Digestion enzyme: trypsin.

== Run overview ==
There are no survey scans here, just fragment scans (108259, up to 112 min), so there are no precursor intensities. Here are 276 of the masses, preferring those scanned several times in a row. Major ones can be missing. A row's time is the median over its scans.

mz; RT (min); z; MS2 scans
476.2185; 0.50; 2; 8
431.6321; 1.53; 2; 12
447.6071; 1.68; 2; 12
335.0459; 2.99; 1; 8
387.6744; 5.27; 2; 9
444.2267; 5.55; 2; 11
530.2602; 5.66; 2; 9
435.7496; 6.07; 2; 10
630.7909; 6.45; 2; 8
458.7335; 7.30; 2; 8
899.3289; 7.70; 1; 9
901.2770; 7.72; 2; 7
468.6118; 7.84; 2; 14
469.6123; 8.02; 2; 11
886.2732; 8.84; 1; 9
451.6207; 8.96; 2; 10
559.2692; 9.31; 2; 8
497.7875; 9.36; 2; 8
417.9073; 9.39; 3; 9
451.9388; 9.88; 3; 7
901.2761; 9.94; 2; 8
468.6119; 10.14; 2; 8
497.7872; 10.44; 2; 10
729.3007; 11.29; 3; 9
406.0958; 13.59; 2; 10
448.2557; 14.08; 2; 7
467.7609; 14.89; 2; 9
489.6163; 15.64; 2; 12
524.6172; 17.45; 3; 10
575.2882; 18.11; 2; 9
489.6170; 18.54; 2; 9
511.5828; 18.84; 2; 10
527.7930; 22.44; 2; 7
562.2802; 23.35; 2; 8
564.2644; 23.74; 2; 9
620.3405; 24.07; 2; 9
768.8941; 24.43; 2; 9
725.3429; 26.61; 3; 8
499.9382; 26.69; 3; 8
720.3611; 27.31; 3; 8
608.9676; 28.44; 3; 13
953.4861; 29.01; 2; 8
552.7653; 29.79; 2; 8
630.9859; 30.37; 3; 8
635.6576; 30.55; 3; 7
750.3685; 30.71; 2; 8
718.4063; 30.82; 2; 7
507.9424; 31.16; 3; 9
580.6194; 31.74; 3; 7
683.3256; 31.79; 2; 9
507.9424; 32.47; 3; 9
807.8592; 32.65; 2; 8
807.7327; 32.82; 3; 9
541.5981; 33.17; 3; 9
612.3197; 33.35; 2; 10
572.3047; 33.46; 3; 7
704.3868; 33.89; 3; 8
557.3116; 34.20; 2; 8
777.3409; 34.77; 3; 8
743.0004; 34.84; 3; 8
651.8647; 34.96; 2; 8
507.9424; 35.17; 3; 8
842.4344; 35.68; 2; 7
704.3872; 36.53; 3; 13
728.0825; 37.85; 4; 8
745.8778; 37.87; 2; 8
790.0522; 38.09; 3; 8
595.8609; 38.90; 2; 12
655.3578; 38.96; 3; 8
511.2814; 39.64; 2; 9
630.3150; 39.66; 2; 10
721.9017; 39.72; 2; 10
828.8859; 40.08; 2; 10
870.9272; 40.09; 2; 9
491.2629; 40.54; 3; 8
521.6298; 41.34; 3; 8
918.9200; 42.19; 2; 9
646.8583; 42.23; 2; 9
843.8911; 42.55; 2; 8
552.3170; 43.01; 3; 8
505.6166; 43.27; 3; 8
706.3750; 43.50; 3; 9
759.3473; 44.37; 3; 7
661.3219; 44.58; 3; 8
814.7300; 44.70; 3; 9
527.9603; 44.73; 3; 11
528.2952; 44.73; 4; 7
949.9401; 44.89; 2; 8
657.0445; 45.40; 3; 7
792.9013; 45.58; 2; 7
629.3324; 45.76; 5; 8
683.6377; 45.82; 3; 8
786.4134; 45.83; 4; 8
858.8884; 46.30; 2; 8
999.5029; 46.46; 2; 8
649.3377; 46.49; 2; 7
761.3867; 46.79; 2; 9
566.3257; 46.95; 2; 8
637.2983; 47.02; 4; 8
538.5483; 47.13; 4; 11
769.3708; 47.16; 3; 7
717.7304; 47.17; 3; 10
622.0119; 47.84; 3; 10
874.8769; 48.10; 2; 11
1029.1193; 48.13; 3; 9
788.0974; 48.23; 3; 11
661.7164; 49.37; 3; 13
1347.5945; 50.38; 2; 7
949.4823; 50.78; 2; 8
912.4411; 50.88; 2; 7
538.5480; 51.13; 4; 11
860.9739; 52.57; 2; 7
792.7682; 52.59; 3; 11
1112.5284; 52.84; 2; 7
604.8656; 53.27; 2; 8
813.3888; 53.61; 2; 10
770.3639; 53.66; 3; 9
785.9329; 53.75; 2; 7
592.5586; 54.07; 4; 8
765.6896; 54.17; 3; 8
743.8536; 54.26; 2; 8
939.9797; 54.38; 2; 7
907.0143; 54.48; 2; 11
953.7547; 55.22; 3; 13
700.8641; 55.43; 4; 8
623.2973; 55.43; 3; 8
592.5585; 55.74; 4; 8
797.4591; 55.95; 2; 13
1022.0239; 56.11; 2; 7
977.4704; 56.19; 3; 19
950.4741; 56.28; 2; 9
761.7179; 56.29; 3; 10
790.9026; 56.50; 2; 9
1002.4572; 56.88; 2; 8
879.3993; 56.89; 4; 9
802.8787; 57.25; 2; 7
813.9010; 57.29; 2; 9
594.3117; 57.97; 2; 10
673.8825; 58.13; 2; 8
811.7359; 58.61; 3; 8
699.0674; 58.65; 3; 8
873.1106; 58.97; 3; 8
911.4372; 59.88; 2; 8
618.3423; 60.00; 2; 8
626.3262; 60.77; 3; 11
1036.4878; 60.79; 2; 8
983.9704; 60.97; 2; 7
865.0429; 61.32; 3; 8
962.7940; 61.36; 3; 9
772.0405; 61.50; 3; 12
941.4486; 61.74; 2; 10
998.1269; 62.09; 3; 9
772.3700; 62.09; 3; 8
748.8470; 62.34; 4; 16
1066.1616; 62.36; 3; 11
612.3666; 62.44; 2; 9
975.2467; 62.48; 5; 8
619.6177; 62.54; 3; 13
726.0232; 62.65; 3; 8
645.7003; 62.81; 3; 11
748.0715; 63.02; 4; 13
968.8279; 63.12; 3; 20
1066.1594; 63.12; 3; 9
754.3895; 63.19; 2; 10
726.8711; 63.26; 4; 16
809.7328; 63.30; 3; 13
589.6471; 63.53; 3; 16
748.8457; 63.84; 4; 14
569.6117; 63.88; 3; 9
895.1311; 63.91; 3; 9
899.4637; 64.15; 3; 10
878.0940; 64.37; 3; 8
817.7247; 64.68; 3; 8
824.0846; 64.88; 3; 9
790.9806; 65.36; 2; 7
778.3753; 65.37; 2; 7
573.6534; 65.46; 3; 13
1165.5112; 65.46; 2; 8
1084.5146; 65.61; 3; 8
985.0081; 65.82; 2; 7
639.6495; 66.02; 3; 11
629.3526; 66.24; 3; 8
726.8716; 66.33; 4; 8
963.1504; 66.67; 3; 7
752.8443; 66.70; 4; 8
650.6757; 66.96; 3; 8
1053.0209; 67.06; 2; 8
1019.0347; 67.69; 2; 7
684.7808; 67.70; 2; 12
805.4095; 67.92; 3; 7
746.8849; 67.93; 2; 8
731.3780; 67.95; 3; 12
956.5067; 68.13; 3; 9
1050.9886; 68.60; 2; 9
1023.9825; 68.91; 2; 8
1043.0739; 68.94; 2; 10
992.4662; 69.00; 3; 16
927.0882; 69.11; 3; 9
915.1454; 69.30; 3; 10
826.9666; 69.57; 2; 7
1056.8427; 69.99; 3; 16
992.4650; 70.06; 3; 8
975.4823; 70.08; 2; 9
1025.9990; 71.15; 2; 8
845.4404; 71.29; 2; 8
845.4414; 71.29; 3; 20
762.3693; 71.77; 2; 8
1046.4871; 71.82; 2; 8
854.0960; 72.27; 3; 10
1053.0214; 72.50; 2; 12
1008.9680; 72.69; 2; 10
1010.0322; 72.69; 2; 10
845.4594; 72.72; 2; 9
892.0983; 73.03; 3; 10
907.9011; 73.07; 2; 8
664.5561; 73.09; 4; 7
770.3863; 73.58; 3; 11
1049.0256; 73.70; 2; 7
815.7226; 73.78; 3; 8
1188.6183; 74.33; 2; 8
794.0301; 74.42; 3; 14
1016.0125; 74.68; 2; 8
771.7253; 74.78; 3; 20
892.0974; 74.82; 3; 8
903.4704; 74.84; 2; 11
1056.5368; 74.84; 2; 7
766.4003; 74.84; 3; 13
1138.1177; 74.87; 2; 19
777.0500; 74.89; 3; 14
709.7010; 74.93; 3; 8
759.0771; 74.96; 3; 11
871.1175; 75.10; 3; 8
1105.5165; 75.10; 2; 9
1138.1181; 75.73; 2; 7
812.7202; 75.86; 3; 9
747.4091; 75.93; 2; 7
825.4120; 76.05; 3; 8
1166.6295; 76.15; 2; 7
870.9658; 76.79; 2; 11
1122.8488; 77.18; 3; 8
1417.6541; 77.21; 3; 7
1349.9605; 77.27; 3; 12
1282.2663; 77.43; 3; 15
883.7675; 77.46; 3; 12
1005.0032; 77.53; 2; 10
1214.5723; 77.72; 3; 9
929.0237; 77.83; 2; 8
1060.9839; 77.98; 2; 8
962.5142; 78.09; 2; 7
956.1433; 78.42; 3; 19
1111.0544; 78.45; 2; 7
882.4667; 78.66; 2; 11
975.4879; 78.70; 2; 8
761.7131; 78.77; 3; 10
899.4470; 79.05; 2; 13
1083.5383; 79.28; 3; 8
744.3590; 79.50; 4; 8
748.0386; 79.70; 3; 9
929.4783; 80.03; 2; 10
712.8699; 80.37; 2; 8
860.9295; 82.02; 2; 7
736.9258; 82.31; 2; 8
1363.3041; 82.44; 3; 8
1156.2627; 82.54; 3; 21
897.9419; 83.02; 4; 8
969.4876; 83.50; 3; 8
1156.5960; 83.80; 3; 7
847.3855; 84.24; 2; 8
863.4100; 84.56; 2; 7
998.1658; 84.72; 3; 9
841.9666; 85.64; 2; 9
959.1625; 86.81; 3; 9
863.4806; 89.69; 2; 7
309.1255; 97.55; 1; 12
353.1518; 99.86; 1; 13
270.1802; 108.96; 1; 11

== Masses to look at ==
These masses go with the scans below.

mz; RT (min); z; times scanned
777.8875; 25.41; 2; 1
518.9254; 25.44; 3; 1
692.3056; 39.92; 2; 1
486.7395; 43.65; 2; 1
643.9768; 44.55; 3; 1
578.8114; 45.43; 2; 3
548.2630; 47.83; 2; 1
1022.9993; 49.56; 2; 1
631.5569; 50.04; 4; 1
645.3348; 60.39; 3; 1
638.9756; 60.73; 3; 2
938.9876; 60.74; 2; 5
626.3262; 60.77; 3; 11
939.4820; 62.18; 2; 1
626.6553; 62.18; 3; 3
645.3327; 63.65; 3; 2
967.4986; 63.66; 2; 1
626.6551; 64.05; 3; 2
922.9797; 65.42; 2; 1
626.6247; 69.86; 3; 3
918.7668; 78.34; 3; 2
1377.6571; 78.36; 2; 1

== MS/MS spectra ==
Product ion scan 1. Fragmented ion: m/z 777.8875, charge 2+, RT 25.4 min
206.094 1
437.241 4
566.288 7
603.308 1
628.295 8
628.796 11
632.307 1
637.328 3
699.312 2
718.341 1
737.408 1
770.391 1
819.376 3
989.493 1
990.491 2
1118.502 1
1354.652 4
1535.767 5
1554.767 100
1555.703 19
Match: SLVHEAVTDDEIAR - confident, 99%
Annotated peaks:
* 566.288 = b5
* 603.308 = y5
* 628.295 = y11++
* 628.796 = y11++ iso1
* 637.328 = b6
* 718.341 = y6
* 819.376 = y7
* 989.493 = y9
* 1354.652 = y12
* 1554.767 = precursor

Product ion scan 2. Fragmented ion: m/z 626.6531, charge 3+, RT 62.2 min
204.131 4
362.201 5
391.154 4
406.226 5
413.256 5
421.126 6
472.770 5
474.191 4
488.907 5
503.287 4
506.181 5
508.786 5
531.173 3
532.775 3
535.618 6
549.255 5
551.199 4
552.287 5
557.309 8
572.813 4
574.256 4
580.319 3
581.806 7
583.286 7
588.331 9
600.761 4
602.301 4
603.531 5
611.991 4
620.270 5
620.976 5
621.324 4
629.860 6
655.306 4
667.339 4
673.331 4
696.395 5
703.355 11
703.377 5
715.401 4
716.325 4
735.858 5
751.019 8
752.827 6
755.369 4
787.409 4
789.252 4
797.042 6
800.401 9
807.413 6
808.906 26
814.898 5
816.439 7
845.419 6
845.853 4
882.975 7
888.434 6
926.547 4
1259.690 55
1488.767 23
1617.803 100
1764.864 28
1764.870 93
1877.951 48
Match: IFENDPFAKLDQ[+0.9840]VGVGK - fairly confident, 90%
Annotated peaks:
* 204.131 = y2
* 362.201 = a3
* 472.770 = y9++
* 506.181 = int(FEND)
* 572.813 = y11-H2O++
* 588.331 = y6
* 620.976 = precursor-NH3+++
* 703.355 = y7
* 716.325 = b6
* 800.401 = y15-H2O++
* 816.439 = y8
* 1259.690 = y12
* 1488.767 = y14
* 1617.803 = y15
* 1764.870 = y16
* 1877.951 = precursor

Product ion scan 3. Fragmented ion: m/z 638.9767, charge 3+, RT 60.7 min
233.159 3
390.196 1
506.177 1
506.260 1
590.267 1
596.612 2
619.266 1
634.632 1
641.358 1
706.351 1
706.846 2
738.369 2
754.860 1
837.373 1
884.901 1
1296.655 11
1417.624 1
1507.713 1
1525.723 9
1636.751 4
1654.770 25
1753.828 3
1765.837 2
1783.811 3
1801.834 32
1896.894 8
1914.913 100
Match: IFENDPFAKLDQVGVGK + a calcium ion in place of two protons (+37.947 Da) (site open) - tentative, 40%
Annotated peaks:
* 233.159 = a2
* 390.196 = b3
* 619.266 = b5
* 706.351 = y13++
* 706.846 = y13++ iso1
* 754.860 = y14-NH3++
* 884.901 = b16++
* 1296.655 = y12
* 1507.713 = y14-H2O
* 1525.723 = y14
* 1636.751 = y15-H2O
* 1654.770 = y15
* 1783.811 = y16-H2O
* 1801.834 = y16
* 1914.913 = precursor

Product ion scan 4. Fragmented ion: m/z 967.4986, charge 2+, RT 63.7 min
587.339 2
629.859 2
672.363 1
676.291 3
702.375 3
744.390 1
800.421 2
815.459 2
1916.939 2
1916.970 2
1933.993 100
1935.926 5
Match: [+57.0215]-IFENDPFAKLDQVGVGK - tentative, 40%
Annotated peaks:
* 629.859 = y12++
* 676.291 = b5
* 702.375 = y7
* 744.390 = y14++
* 815.459 = y8
* 1933.993 = precursor

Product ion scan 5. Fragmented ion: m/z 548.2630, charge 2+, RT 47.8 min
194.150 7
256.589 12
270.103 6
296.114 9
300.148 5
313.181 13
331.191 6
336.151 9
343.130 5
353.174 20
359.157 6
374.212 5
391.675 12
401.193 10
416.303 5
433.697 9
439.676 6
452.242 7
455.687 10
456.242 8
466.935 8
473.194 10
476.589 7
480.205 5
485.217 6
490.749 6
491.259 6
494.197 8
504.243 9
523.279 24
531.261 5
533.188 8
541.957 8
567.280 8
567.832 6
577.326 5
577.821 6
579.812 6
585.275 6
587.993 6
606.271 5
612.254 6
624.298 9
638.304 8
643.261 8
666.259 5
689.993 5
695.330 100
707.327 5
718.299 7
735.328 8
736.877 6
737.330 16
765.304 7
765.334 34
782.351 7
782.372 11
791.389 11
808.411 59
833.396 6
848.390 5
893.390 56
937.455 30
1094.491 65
Match: none found

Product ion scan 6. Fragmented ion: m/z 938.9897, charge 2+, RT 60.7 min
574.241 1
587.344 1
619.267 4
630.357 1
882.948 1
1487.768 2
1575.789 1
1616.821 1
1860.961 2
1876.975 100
Relative to scan 2, this peptide measures about 0.97 Da lighter. Shifted by that mass: that scan's y6 to 587.344, y14 to 1487.768, y15 to 1616.821.
Match: IFENDPFAKLDQVGVGK - fairly confident, 90%
Annotated peaks:
* 587.344 = y6
* 619.267 = b5
* 1487.768 = y14
* 1616.821 = y15
* 1876.975 = precursor

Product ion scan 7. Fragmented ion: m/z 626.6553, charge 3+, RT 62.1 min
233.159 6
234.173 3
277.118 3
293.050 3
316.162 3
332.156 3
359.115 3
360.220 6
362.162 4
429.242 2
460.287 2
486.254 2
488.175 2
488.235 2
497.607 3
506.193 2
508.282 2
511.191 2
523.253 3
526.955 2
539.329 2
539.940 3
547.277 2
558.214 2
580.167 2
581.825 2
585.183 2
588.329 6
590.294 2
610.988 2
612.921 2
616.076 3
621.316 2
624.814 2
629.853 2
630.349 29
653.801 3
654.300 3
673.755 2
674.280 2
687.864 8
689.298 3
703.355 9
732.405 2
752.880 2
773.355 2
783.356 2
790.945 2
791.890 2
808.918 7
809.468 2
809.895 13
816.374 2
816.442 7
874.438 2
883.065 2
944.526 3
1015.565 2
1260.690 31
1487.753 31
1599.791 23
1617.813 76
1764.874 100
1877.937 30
The same precursor as scan 2 and at about the same time. The peaks in common include that scan's y6, y7, y8, y15 and y16.
Match: IFENDPFAKLDQ[+0.9840]VGVGK - confident, 98%
Annotated peaks:
* 233.159 = a2
* 277.118 = int(FE)
* 316.162 = int(PFA)
* 359.115 = int(END)
* 360.220 = y4
* 460.287 = int(FAKL)
* 486.254 = int(KLDQ[+0.9840])
* 508.282 = y10++
* 523.253 = b9-NH3++
* 539.940 = y15+++
* 581.825 = y11++
* 588.329 = y6
* 630.349 = y12++
* 687.864 = y13++
* 703.355 = y7
* 816.442 = y8
* 874.438 = y16-NH3++
* 944.526 = y9
* 1015.565 = y10
* 1599.791 = y15-H2O
* 1617.813 = y15
* 1764.874 = y16

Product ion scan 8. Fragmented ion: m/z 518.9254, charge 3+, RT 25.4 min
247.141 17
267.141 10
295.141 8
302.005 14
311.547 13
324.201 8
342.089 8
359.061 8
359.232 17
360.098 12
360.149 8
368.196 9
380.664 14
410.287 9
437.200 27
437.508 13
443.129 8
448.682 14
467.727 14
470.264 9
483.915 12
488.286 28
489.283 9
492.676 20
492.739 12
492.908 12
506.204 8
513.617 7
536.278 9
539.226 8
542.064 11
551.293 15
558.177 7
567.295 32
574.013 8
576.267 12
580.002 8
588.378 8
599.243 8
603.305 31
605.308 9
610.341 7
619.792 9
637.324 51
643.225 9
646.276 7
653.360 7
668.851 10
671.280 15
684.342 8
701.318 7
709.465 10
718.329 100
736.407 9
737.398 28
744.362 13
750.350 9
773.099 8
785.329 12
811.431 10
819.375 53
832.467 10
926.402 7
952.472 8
The same neutral mass as scan 1, at another charge and at about the same time. Shared peaks include that scan's b6, y5, y6 and y7.
Match: SLVHEAVTDDEIAR - fairly confident, 90%
Annotated peaks:
* 342.089 = int(DDE-H2O)
* 359.232 = y3
* 360.098 = int(DDE)
* 467.727 = b9-H2O++
* 470.264 = y4-H2O
* 488.286 = y4
* 603.305 = y5
* 619.792 = y11-NH3++
* 637.324 = b6
* 701.318 = y6-NH3
* 718.329 = y6
* 736.407 = b7
* 819.375 = y7
* 952.472 = b9

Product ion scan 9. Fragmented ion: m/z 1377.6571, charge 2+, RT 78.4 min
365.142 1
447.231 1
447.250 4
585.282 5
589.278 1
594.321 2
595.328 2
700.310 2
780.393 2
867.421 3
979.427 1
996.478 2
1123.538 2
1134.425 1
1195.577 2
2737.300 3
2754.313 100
Match: GLEEGVDNYGWNLLAQQSGEFTQAK - fairly confident, 90%
Annotated peaks:
* 447.250 = y4
* 585.282 = b6
* 594.321 = y5
* 700.310 = b7
* 780.393 = y7
* 867.421 = y8
* 1123.538 = y10

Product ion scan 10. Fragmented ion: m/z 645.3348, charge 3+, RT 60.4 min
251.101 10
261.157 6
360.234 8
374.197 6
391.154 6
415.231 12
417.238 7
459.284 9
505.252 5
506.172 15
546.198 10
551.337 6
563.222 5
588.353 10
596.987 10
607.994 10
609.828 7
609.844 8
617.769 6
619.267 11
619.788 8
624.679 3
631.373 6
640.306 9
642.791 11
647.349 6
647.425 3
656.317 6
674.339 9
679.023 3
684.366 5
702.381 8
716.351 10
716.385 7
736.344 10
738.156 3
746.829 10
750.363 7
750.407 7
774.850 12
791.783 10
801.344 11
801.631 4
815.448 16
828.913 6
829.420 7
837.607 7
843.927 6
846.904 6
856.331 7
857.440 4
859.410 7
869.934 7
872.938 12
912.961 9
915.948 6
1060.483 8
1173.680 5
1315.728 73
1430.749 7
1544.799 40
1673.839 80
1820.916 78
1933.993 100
Compared with scan 6, the neutral mass is about 57.02 Da heavier. Recurring here: scan 6's b5. Moved by the same mass: scan 6's y14 to 1544.799, y15 to 1673.839.
Match: IFENDPFAK[+57.0215]LDQVGVGK - leaning, 70%
Annotated peaks:
* 261.157 = b2
* 459.284 = y5
* 609.844 = y11++
* 619.267 = b5
* 674.339 = b11++
* 684.366 = y7-H2O
* 702.381 = y7
* 815.448 = y8
* 828.913 = y15-NH3++
* 829.420 = y15-NH3++ iso1
* 857.440 = b15-NH3++
* 1315.728 = y12
* 1430.749 = y13
* 1544.799 = y14
* 1673.839 = y15
* 1820.916 = y16
* 1933.993 = precursor

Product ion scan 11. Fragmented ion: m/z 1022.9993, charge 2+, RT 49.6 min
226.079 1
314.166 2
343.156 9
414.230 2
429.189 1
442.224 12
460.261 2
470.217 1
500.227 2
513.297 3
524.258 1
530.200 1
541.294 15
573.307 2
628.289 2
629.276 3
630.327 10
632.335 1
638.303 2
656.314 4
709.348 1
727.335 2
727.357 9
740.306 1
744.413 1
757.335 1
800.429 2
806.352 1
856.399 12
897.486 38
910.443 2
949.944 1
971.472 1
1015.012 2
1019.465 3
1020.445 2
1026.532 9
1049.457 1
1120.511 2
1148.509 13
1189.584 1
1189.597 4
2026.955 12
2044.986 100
Match: VQDVVDAEYEPGLGNGGLGR - confident, 99%
Annotated peaks:
* 343.156 = b3
* 414.230 = a4
* 442.224 = b4
* 513.297 = a5
* 524.258 = b5-NH3
* 541.294 = b5
* 573.307 = y6
* 630.327 = y7
* 638.303 = b6-H2O
* 656.314 = b6
* 709.348 = b7-H2O
* 727.357 = b7
* 800.429 = y9
* 856.399 = b8
* 897.486 = y10
* 1019.465 = b9
* 1026.532 = y11
* 1120.511 = a10
* 1148.509 = b10
* 1189.597 = y12
* 2044.986 = precursor

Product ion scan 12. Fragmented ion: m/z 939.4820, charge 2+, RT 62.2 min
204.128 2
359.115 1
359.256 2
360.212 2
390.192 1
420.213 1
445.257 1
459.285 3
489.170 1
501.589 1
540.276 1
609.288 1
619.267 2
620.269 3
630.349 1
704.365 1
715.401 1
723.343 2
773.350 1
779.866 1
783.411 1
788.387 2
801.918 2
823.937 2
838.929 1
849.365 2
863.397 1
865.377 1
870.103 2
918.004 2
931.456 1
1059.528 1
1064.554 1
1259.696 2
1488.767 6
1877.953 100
Match: IFENDPFAKLDQ[+0.9840]VGVGK - leaning, 65%
Annotated peaks:
* 459.285 = y5
* 619.267 = b5
* 630.349 = y12++
* 779.866 = b14-NH3++
* 788.387 = b14++
* 863.397 = b7
* 1259.696 = y12
* 1488.767 = y14
* 1877.953 = precursor

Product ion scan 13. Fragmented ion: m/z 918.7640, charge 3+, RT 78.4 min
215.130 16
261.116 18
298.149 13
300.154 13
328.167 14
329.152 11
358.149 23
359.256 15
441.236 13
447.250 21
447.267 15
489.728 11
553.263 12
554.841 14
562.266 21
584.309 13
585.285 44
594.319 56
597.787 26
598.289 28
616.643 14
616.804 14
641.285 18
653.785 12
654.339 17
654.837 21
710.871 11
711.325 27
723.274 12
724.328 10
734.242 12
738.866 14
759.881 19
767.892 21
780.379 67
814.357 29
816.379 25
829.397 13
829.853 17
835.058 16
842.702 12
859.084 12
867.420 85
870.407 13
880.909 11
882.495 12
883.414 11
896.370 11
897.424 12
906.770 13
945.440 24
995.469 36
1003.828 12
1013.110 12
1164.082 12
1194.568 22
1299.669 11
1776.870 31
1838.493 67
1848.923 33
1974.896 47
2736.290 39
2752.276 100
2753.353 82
The same neutral mass as scan 9, in a different charge state and at about the same time. Shared peaks include scan 9's b6, y4, y5, y7 and y8.
Match: GLEEGVDNYGWNLLAQQSGEFTQAK - confident, 99%
Annotated peaks:
* 215.130 = y4-H2O++
* 300.154 = b3
* 358.149 = int(GWN)
* 447.250 = y4
* 489.728 = y9-NH3++
* 553.263 = y10-H2O++
* 562.266 = y10++
* 585.285 = b6
* 594.319 = y5
* 597.787 = y11++
* 598.289 = y11++ iso1
* 654.339 = y12++
* 654.837 = y12++ iso1
* 710.871 = y13++
* 767.892 = y14++
* 780.379 = y7
* 814.357 = b8
* 867.420 = y8
* 995.469 = y9
* 1194.568 = y11
* 1974.896 = b18

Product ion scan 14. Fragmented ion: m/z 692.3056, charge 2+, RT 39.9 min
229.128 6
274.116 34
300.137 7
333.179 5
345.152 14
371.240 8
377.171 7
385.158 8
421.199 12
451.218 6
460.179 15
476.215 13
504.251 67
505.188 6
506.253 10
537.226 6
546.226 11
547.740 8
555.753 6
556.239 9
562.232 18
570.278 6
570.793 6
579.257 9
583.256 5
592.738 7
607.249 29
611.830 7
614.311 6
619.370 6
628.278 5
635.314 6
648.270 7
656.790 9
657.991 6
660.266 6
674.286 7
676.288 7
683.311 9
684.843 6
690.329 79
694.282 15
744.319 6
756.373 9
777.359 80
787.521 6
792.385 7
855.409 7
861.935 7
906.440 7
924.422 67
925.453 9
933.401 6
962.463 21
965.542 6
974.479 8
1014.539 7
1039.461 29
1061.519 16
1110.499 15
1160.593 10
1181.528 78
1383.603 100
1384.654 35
Match: AMAADFSWGNSAR - confident, 99%
Annotated peaks:
* 229.128 = y2-NH3
* 274.116 = int(SW)
* 460.179 = b5
* 504.251 = y5
* 555.753 = y10++
* 579.257 = a6
* 607.249 = b6
* 648.270 = y12-NH3++
* 656.790 = y12++
* 676.288 = b7-H2O
* 683.311 = precursor-H2O++
* 690.329 = y6
* 694.282 = b7
* 777.359 = y7
* 924.422 = y8
* 1039.461 = y9
* 1110.499 = y10
* 1181.528 = y11
* 1383.603 = precursor

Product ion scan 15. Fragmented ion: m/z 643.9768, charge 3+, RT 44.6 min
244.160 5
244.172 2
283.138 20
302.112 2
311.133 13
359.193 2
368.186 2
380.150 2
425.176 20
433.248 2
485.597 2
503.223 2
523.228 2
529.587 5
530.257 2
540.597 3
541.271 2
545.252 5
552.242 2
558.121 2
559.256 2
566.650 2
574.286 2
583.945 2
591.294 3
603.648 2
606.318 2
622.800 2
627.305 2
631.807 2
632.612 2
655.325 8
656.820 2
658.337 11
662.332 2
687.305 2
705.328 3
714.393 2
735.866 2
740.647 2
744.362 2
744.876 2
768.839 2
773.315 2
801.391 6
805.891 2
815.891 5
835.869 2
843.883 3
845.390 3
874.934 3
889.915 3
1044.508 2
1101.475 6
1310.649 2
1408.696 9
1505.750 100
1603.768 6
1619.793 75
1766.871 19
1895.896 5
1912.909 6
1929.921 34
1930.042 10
Match: YFNPVGAHESGLLGEDPK - confident, 99%
Annotated peaks:
* 244.160 = y2
* 283.138 = a2
* 311.133 = b2
* 359.193 = y3
* 425.176 = b3
* 545.252 = y5
* 591.294 = y11++
* 655.325 = y13++
* 658.337 = y6
* 744.362 = y15-H2O++
* 744.876 = y15-NH3++
* 801.391 = y16-H2O++
* 843.883 = b16++
* 874.934 = y17-H2O++
* 1044.508 = y10
* 1408.696 = y14
* 1505.750 = y15
* 1619.793 = y16
* 1766.871 = y17
* 1929.921 = precursor

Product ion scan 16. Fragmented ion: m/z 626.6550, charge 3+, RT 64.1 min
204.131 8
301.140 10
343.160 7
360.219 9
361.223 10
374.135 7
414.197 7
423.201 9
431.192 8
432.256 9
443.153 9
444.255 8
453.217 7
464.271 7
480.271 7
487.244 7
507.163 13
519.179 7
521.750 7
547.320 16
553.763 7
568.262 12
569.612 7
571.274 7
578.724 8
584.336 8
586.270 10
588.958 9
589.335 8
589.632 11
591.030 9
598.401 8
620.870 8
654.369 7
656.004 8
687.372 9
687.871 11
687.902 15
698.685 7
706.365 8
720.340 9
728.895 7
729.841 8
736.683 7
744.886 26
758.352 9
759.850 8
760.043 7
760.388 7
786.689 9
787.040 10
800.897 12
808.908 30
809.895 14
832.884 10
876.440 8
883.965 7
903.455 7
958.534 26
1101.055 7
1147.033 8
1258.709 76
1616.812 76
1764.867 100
Match: IFEN[+0.9840]DPFAKLDQVGVGK - tentative, 45%; IFENDPFAKLDQVGVGK with an M+1 precursor - doubtful, 5%
Either deamidation, or the instrument picked a heavier isotope.
Annotated peaks under the best match:
* 204.131 = y2
* 343.160 = int(DQV)
* 360.219 = y4
* 431.192 = int(DPFA)
* 444.255 = int(PFAK)
* 588.958 = y16+++
* 687.372 = y13++
* 687.871 = y13++ iso1
* 744.886 = y14++
* 800.897 = y15-NH3++
* 1258.709 = y12
* 1764.867 = y16

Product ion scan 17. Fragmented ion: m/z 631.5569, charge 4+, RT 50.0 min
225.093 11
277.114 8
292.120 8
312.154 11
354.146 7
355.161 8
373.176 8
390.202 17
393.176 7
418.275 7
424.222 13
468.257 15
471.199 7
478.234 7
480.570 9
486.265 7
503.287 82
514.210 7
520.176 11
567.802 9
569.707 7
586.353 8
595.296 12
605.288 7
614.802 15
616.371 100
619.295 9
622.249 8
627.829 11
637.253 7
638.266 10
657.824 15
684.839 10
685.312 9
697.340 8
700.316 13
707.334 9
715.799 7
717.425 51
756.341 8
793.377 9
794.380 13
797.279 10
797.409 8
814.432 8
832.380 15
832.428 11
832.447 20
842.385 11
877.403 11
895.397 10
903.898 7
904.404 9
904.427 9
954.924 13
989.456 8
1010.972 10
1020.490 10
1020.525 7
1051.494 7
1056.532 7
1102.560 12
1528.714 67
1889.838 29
Match: SHPGVTVDVQHAANDYDTLLQSR - fairly confident, 90%
Annotated peaks:
* 225.093 = b2
* 373.176 = y3-NH3
* 390.202 = y3
* 478.234 = b5
* 486.265 = y4-NH3
* 503.287 = y4
* 614.802 = b12++
* 616.371 = y5
* 707.334 = b14++
* 717.425 = y6
* 756.341 = b15-NH3++
* 793.377 = b8
* 814.432 = y7-H2O
* 832.447 = y7
* 895.397 = b17-NH3++
* 903.898 = b17++
* 904.404 = b17++ iso1
* 1010.972 = b19++
* 1020.525 = b10
* 1528.714 = b15
* 1889.838 = b18-H2O

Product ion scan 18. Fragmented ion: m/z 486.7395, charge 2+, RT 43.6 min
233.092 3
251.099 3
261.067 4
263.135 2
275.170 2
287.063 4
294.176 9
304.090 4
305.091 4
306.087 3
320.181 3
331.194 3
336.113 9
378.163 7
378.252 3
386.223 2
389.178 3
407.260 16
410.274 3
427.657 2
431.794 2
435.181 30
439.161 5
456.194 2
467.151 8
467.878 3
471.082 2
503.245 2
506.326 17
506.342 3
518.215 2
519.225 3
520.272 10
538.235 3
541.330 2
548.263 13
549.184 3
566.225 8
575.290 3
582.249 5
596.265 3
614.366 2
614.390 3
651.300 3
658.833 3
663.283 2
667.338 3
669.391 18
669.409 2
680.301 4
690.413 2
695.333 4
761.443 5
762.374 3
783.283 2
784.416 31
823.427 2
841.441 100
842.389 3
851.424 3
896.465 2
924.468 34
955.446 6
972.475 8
Match: MGDYVLFK - confident, 99%
Annotated peaks:
* 263.135 = int(YV)
* 294.176 = y2
* 304.090 = b3
* 336.113 = int(GDY)
* 378.163 = int(DYV)
* 407.260 = y3
* 435.181 = int(GDYV)
* 439.161 = a4
* 467.151 = b4
* 506.326 = y4
* 566.225 = b5
* 669.391 = y5
* 784.416 = y6
* 823.427 = y7-H2O
* 841.441 = y7
* 972.475 = precursor

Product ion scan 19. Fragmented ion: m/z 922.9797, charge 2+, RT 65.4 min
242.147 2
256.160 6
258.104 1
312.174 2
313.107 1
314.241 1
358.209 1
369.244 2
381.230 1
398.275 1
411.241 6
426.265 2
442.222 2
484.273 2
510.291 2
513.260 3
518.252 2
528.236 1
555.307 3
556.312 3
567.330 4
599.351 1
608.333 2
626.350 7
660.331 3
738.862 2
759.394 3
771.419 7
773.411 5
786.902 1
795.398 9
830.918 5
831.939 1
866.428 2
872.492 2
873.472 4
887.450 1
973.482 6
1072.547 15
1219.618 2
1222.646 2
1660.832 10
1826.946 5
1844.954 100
Match: IAALGEAFVSDGFGVVHR - confident, 99%
Annotated peaks:
* 242.147 = int(ALG)
* 256.160 = b3
* 258.104 = int(GEA)
* 312.174 = y2
* 369.244 = b4
* 398.275 = a5
* 411.241 = y3
* 426.265 = b5
* 555.307 = b6
* 567.330 = y5
* 608.333 = b7-H2O
* 626.350 = b7
* 738.862 = y14++
* 771.419 = y7
* 773.411 = b8
* 786.902 = y15-NH3++
* 795.398 = y15++
* 830.918 = y16++
* 866.428 = y17++
* 872.492 = b9
* 973.482 = y9
* 1072.547 = y10
* 1219.618 = y11
* 1660.832 = y16
* 1844.954 = precursor

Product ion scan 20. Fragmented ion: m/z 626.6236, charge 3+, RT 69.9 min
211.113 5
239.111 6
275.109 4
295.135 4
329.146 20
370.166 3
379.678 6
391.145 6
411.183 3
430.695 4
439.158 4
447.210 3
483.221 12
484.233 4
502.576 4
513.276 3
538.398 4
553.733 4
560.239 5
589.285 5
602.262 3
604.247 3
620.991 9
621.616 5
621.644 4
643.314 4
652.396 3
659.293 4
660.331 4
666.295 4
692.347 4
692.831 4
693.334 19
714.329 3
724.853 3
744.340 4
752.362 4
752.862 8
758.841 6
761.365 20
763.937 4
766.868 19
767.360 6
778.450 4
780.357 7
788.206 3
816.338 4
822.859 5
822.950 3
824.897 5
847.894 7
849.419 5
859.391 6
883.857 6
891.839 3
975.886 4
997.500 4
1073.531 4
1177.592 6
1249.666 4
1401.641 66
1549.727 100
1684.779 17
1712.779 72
Match: no reliable match

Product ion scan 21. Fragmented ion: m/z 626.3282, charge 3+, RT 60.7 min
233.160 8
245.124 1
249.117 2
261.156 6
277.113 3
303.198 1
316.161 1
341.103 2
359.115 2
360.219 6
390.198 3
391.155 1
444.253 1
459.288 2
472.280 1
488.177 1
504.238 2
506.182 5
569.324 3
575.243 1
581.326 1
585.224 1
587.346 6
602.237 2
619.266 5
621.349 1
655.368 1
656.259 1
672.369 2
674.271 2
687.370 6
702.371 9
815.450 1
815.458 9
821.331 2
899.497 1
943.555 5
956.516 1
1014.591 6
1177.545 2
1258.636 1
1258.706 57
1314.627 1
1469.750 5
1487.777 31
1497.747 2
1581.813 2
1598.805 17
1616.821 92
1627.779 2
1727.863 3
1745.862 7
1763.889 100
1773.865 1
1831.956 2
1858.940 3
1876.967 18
The same neutral mass as scan 6, at another charge and at about the same time. The peaks in common include that scan's b5, y6, y14 and y15.
Match: IFENDPFAKLDQVGVGK - confident, 99%
Annotated peaks:
* 233.160 = a2
* 261.156 = b2
* 277.113 = int(FE)
* 303.198 = y3
* 316.161 = int(PFA)
* 359.115 = int(END)
* 360.219 = y4
* 390.198 = b3
* 459.288 = y5
* 472.280 = y9++
* 504.238 = b4
* 506.182 = int(FEND)
* 581.326 = y11++
* 587.346 = y6
* 602.237 = b5-NH3
* 619.266 = b5
* 621.349 = y12-NH3++
* 672.369 = int(PFAKLD)
* 687.370 = y13++
* 702.371 = y7
* 815.458 = y8
* 943.555 = y9
* 1014.591 = y10
* 1258.706 = y12
* 1469.750 = y14-H2O
* 1487.777 = y14
* 1598.805 = y15-H2O
* 1616.821 = y15
* 1745.862 = y16-H2O
* 1763.889 = y16
* 1876.967 = precursor

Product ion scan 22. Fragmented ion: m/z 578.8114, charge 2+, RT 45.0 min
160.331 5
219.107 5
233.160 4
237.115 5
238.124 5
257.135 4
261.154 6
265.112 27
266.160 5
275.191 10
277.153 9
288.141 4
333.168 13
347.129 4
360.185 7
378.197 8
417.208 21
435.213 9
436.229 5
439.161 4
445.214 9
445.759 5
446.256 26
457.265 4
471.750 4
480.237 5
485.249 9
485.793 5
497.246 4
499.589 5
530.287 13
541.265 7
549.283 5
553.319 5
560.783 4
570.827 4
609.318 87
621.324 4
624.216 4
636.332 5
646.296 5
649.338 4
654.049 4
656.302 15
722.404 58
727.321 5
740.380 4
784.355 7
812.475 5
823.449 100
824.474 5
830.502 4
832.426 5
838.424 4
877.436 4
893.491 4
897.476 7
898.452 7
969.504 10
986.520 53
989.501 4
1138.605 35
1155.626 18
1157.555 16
Match: unknown

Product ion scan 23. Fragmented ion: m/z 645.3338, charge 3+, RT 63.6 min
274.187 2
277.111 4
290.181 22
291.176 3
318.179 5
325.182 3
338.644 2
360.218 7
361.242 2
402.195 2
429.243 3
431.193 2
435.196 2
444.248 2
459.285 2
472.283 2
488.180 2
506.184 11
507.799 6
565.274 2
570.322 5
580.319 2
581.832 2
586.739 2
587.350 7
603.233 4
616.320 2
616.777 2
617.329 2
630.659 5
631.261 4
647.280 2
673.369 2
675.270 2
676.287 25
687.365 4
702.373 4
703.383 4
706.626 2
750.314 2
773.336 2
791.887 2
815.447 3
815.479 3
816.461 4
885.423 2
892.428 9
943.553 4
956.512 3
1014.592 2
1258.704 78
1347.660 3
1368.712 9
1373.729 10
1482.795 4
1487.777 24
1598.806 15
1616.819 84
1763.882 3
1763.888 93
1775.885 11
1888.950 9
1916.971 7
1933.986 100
Against scan 6, this peptide measures about 57.01 Da heavier. Shared peaks include that scan's y6, y14 and y15. Shifted by that mass: scan 6's b5 to 676.287.
Match: [+57.0215]-IFENDPFAKLDQVGVGK - fairly confident, 85%
Annotated peaks:
* 290.181 = a2
* 318.179 = b2
* 360.218 = y4
* 431.193 = int(DPFA)
* 459.285 = y5
* 472.283 = y9++
* 506.184 = int(FEND)
* 507.799 = y10++
* 570.322 = y6-NH3
* 587.350 = y6
* 676.287 = b5
* 687.365 = y13++
* 702.373 = y7
* 773.336 = b6
* 815.447 = y8
* 943.553 = y9
* 1014.592 = y10
* 1258.704 = y12
* 1347.660 = b11
* 1373.729 = y13
* 1487.777 = y14
* 1598.806 = y15-H2O
* 1616.819 = y15
* 1763.888 = y16
* 1933.986 = precursor

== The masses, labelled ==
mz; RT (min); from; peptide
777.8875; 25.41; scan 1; SLVHEAVTDDEIAR
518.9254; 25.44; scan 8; SLVHEAVTDDEIAR
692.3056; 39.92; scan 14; AMAADFSWGNSAR
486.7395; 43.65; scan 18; MGDYVLFK
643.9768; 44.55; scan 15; YFNPVGAHESGLLGEDPK
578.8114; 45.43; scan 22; not assigned
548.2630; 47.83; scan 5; not assigned
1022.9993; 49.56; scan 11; VQDVVDAEYEPGLGNGGLGR
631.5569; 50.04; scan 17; SHPGVTVDVQHAANDYDTLLQSR
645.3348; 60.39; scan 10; IFENDPFAK[+57.0215]LDQVGVGK (uncertain)
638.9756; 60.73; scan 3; IFENDPFAKLDQVGVGK plus a calcium ion in place of two protons (+37.947 Da), site not determined (only a guess)
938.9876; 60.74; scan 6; IFENDPFAKLDQVGVGK
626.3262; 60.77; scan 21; IFENDPFAKLDQVGVGK
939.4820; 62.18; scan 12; IFENDPFAKLDQ[+0.9840]VGVGK (uncertain)
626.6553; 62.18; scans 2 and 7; IFENDPFAKLDQ[+0.9840]VGVGK
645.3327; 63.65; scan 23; [+57.0215]-IFENDPFAKLDQVGVGK
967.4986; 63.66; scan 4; [+57.0215]-IFENDPFAKLDQVGVGK (only a guess)
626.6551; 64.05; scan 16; IFEN[+0.9840]DPFAKLDQVGVGK (only a guess)
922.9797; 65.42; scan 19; IAALGEAFVSDGFGVVHR
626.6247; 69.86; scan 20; not assigned
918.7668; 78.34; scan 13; GLEEGVDNYGWNLLAQQSGEFTQAK
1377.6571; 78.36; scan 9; GLEEGVDNYGWNLLAQQSGEFTQAK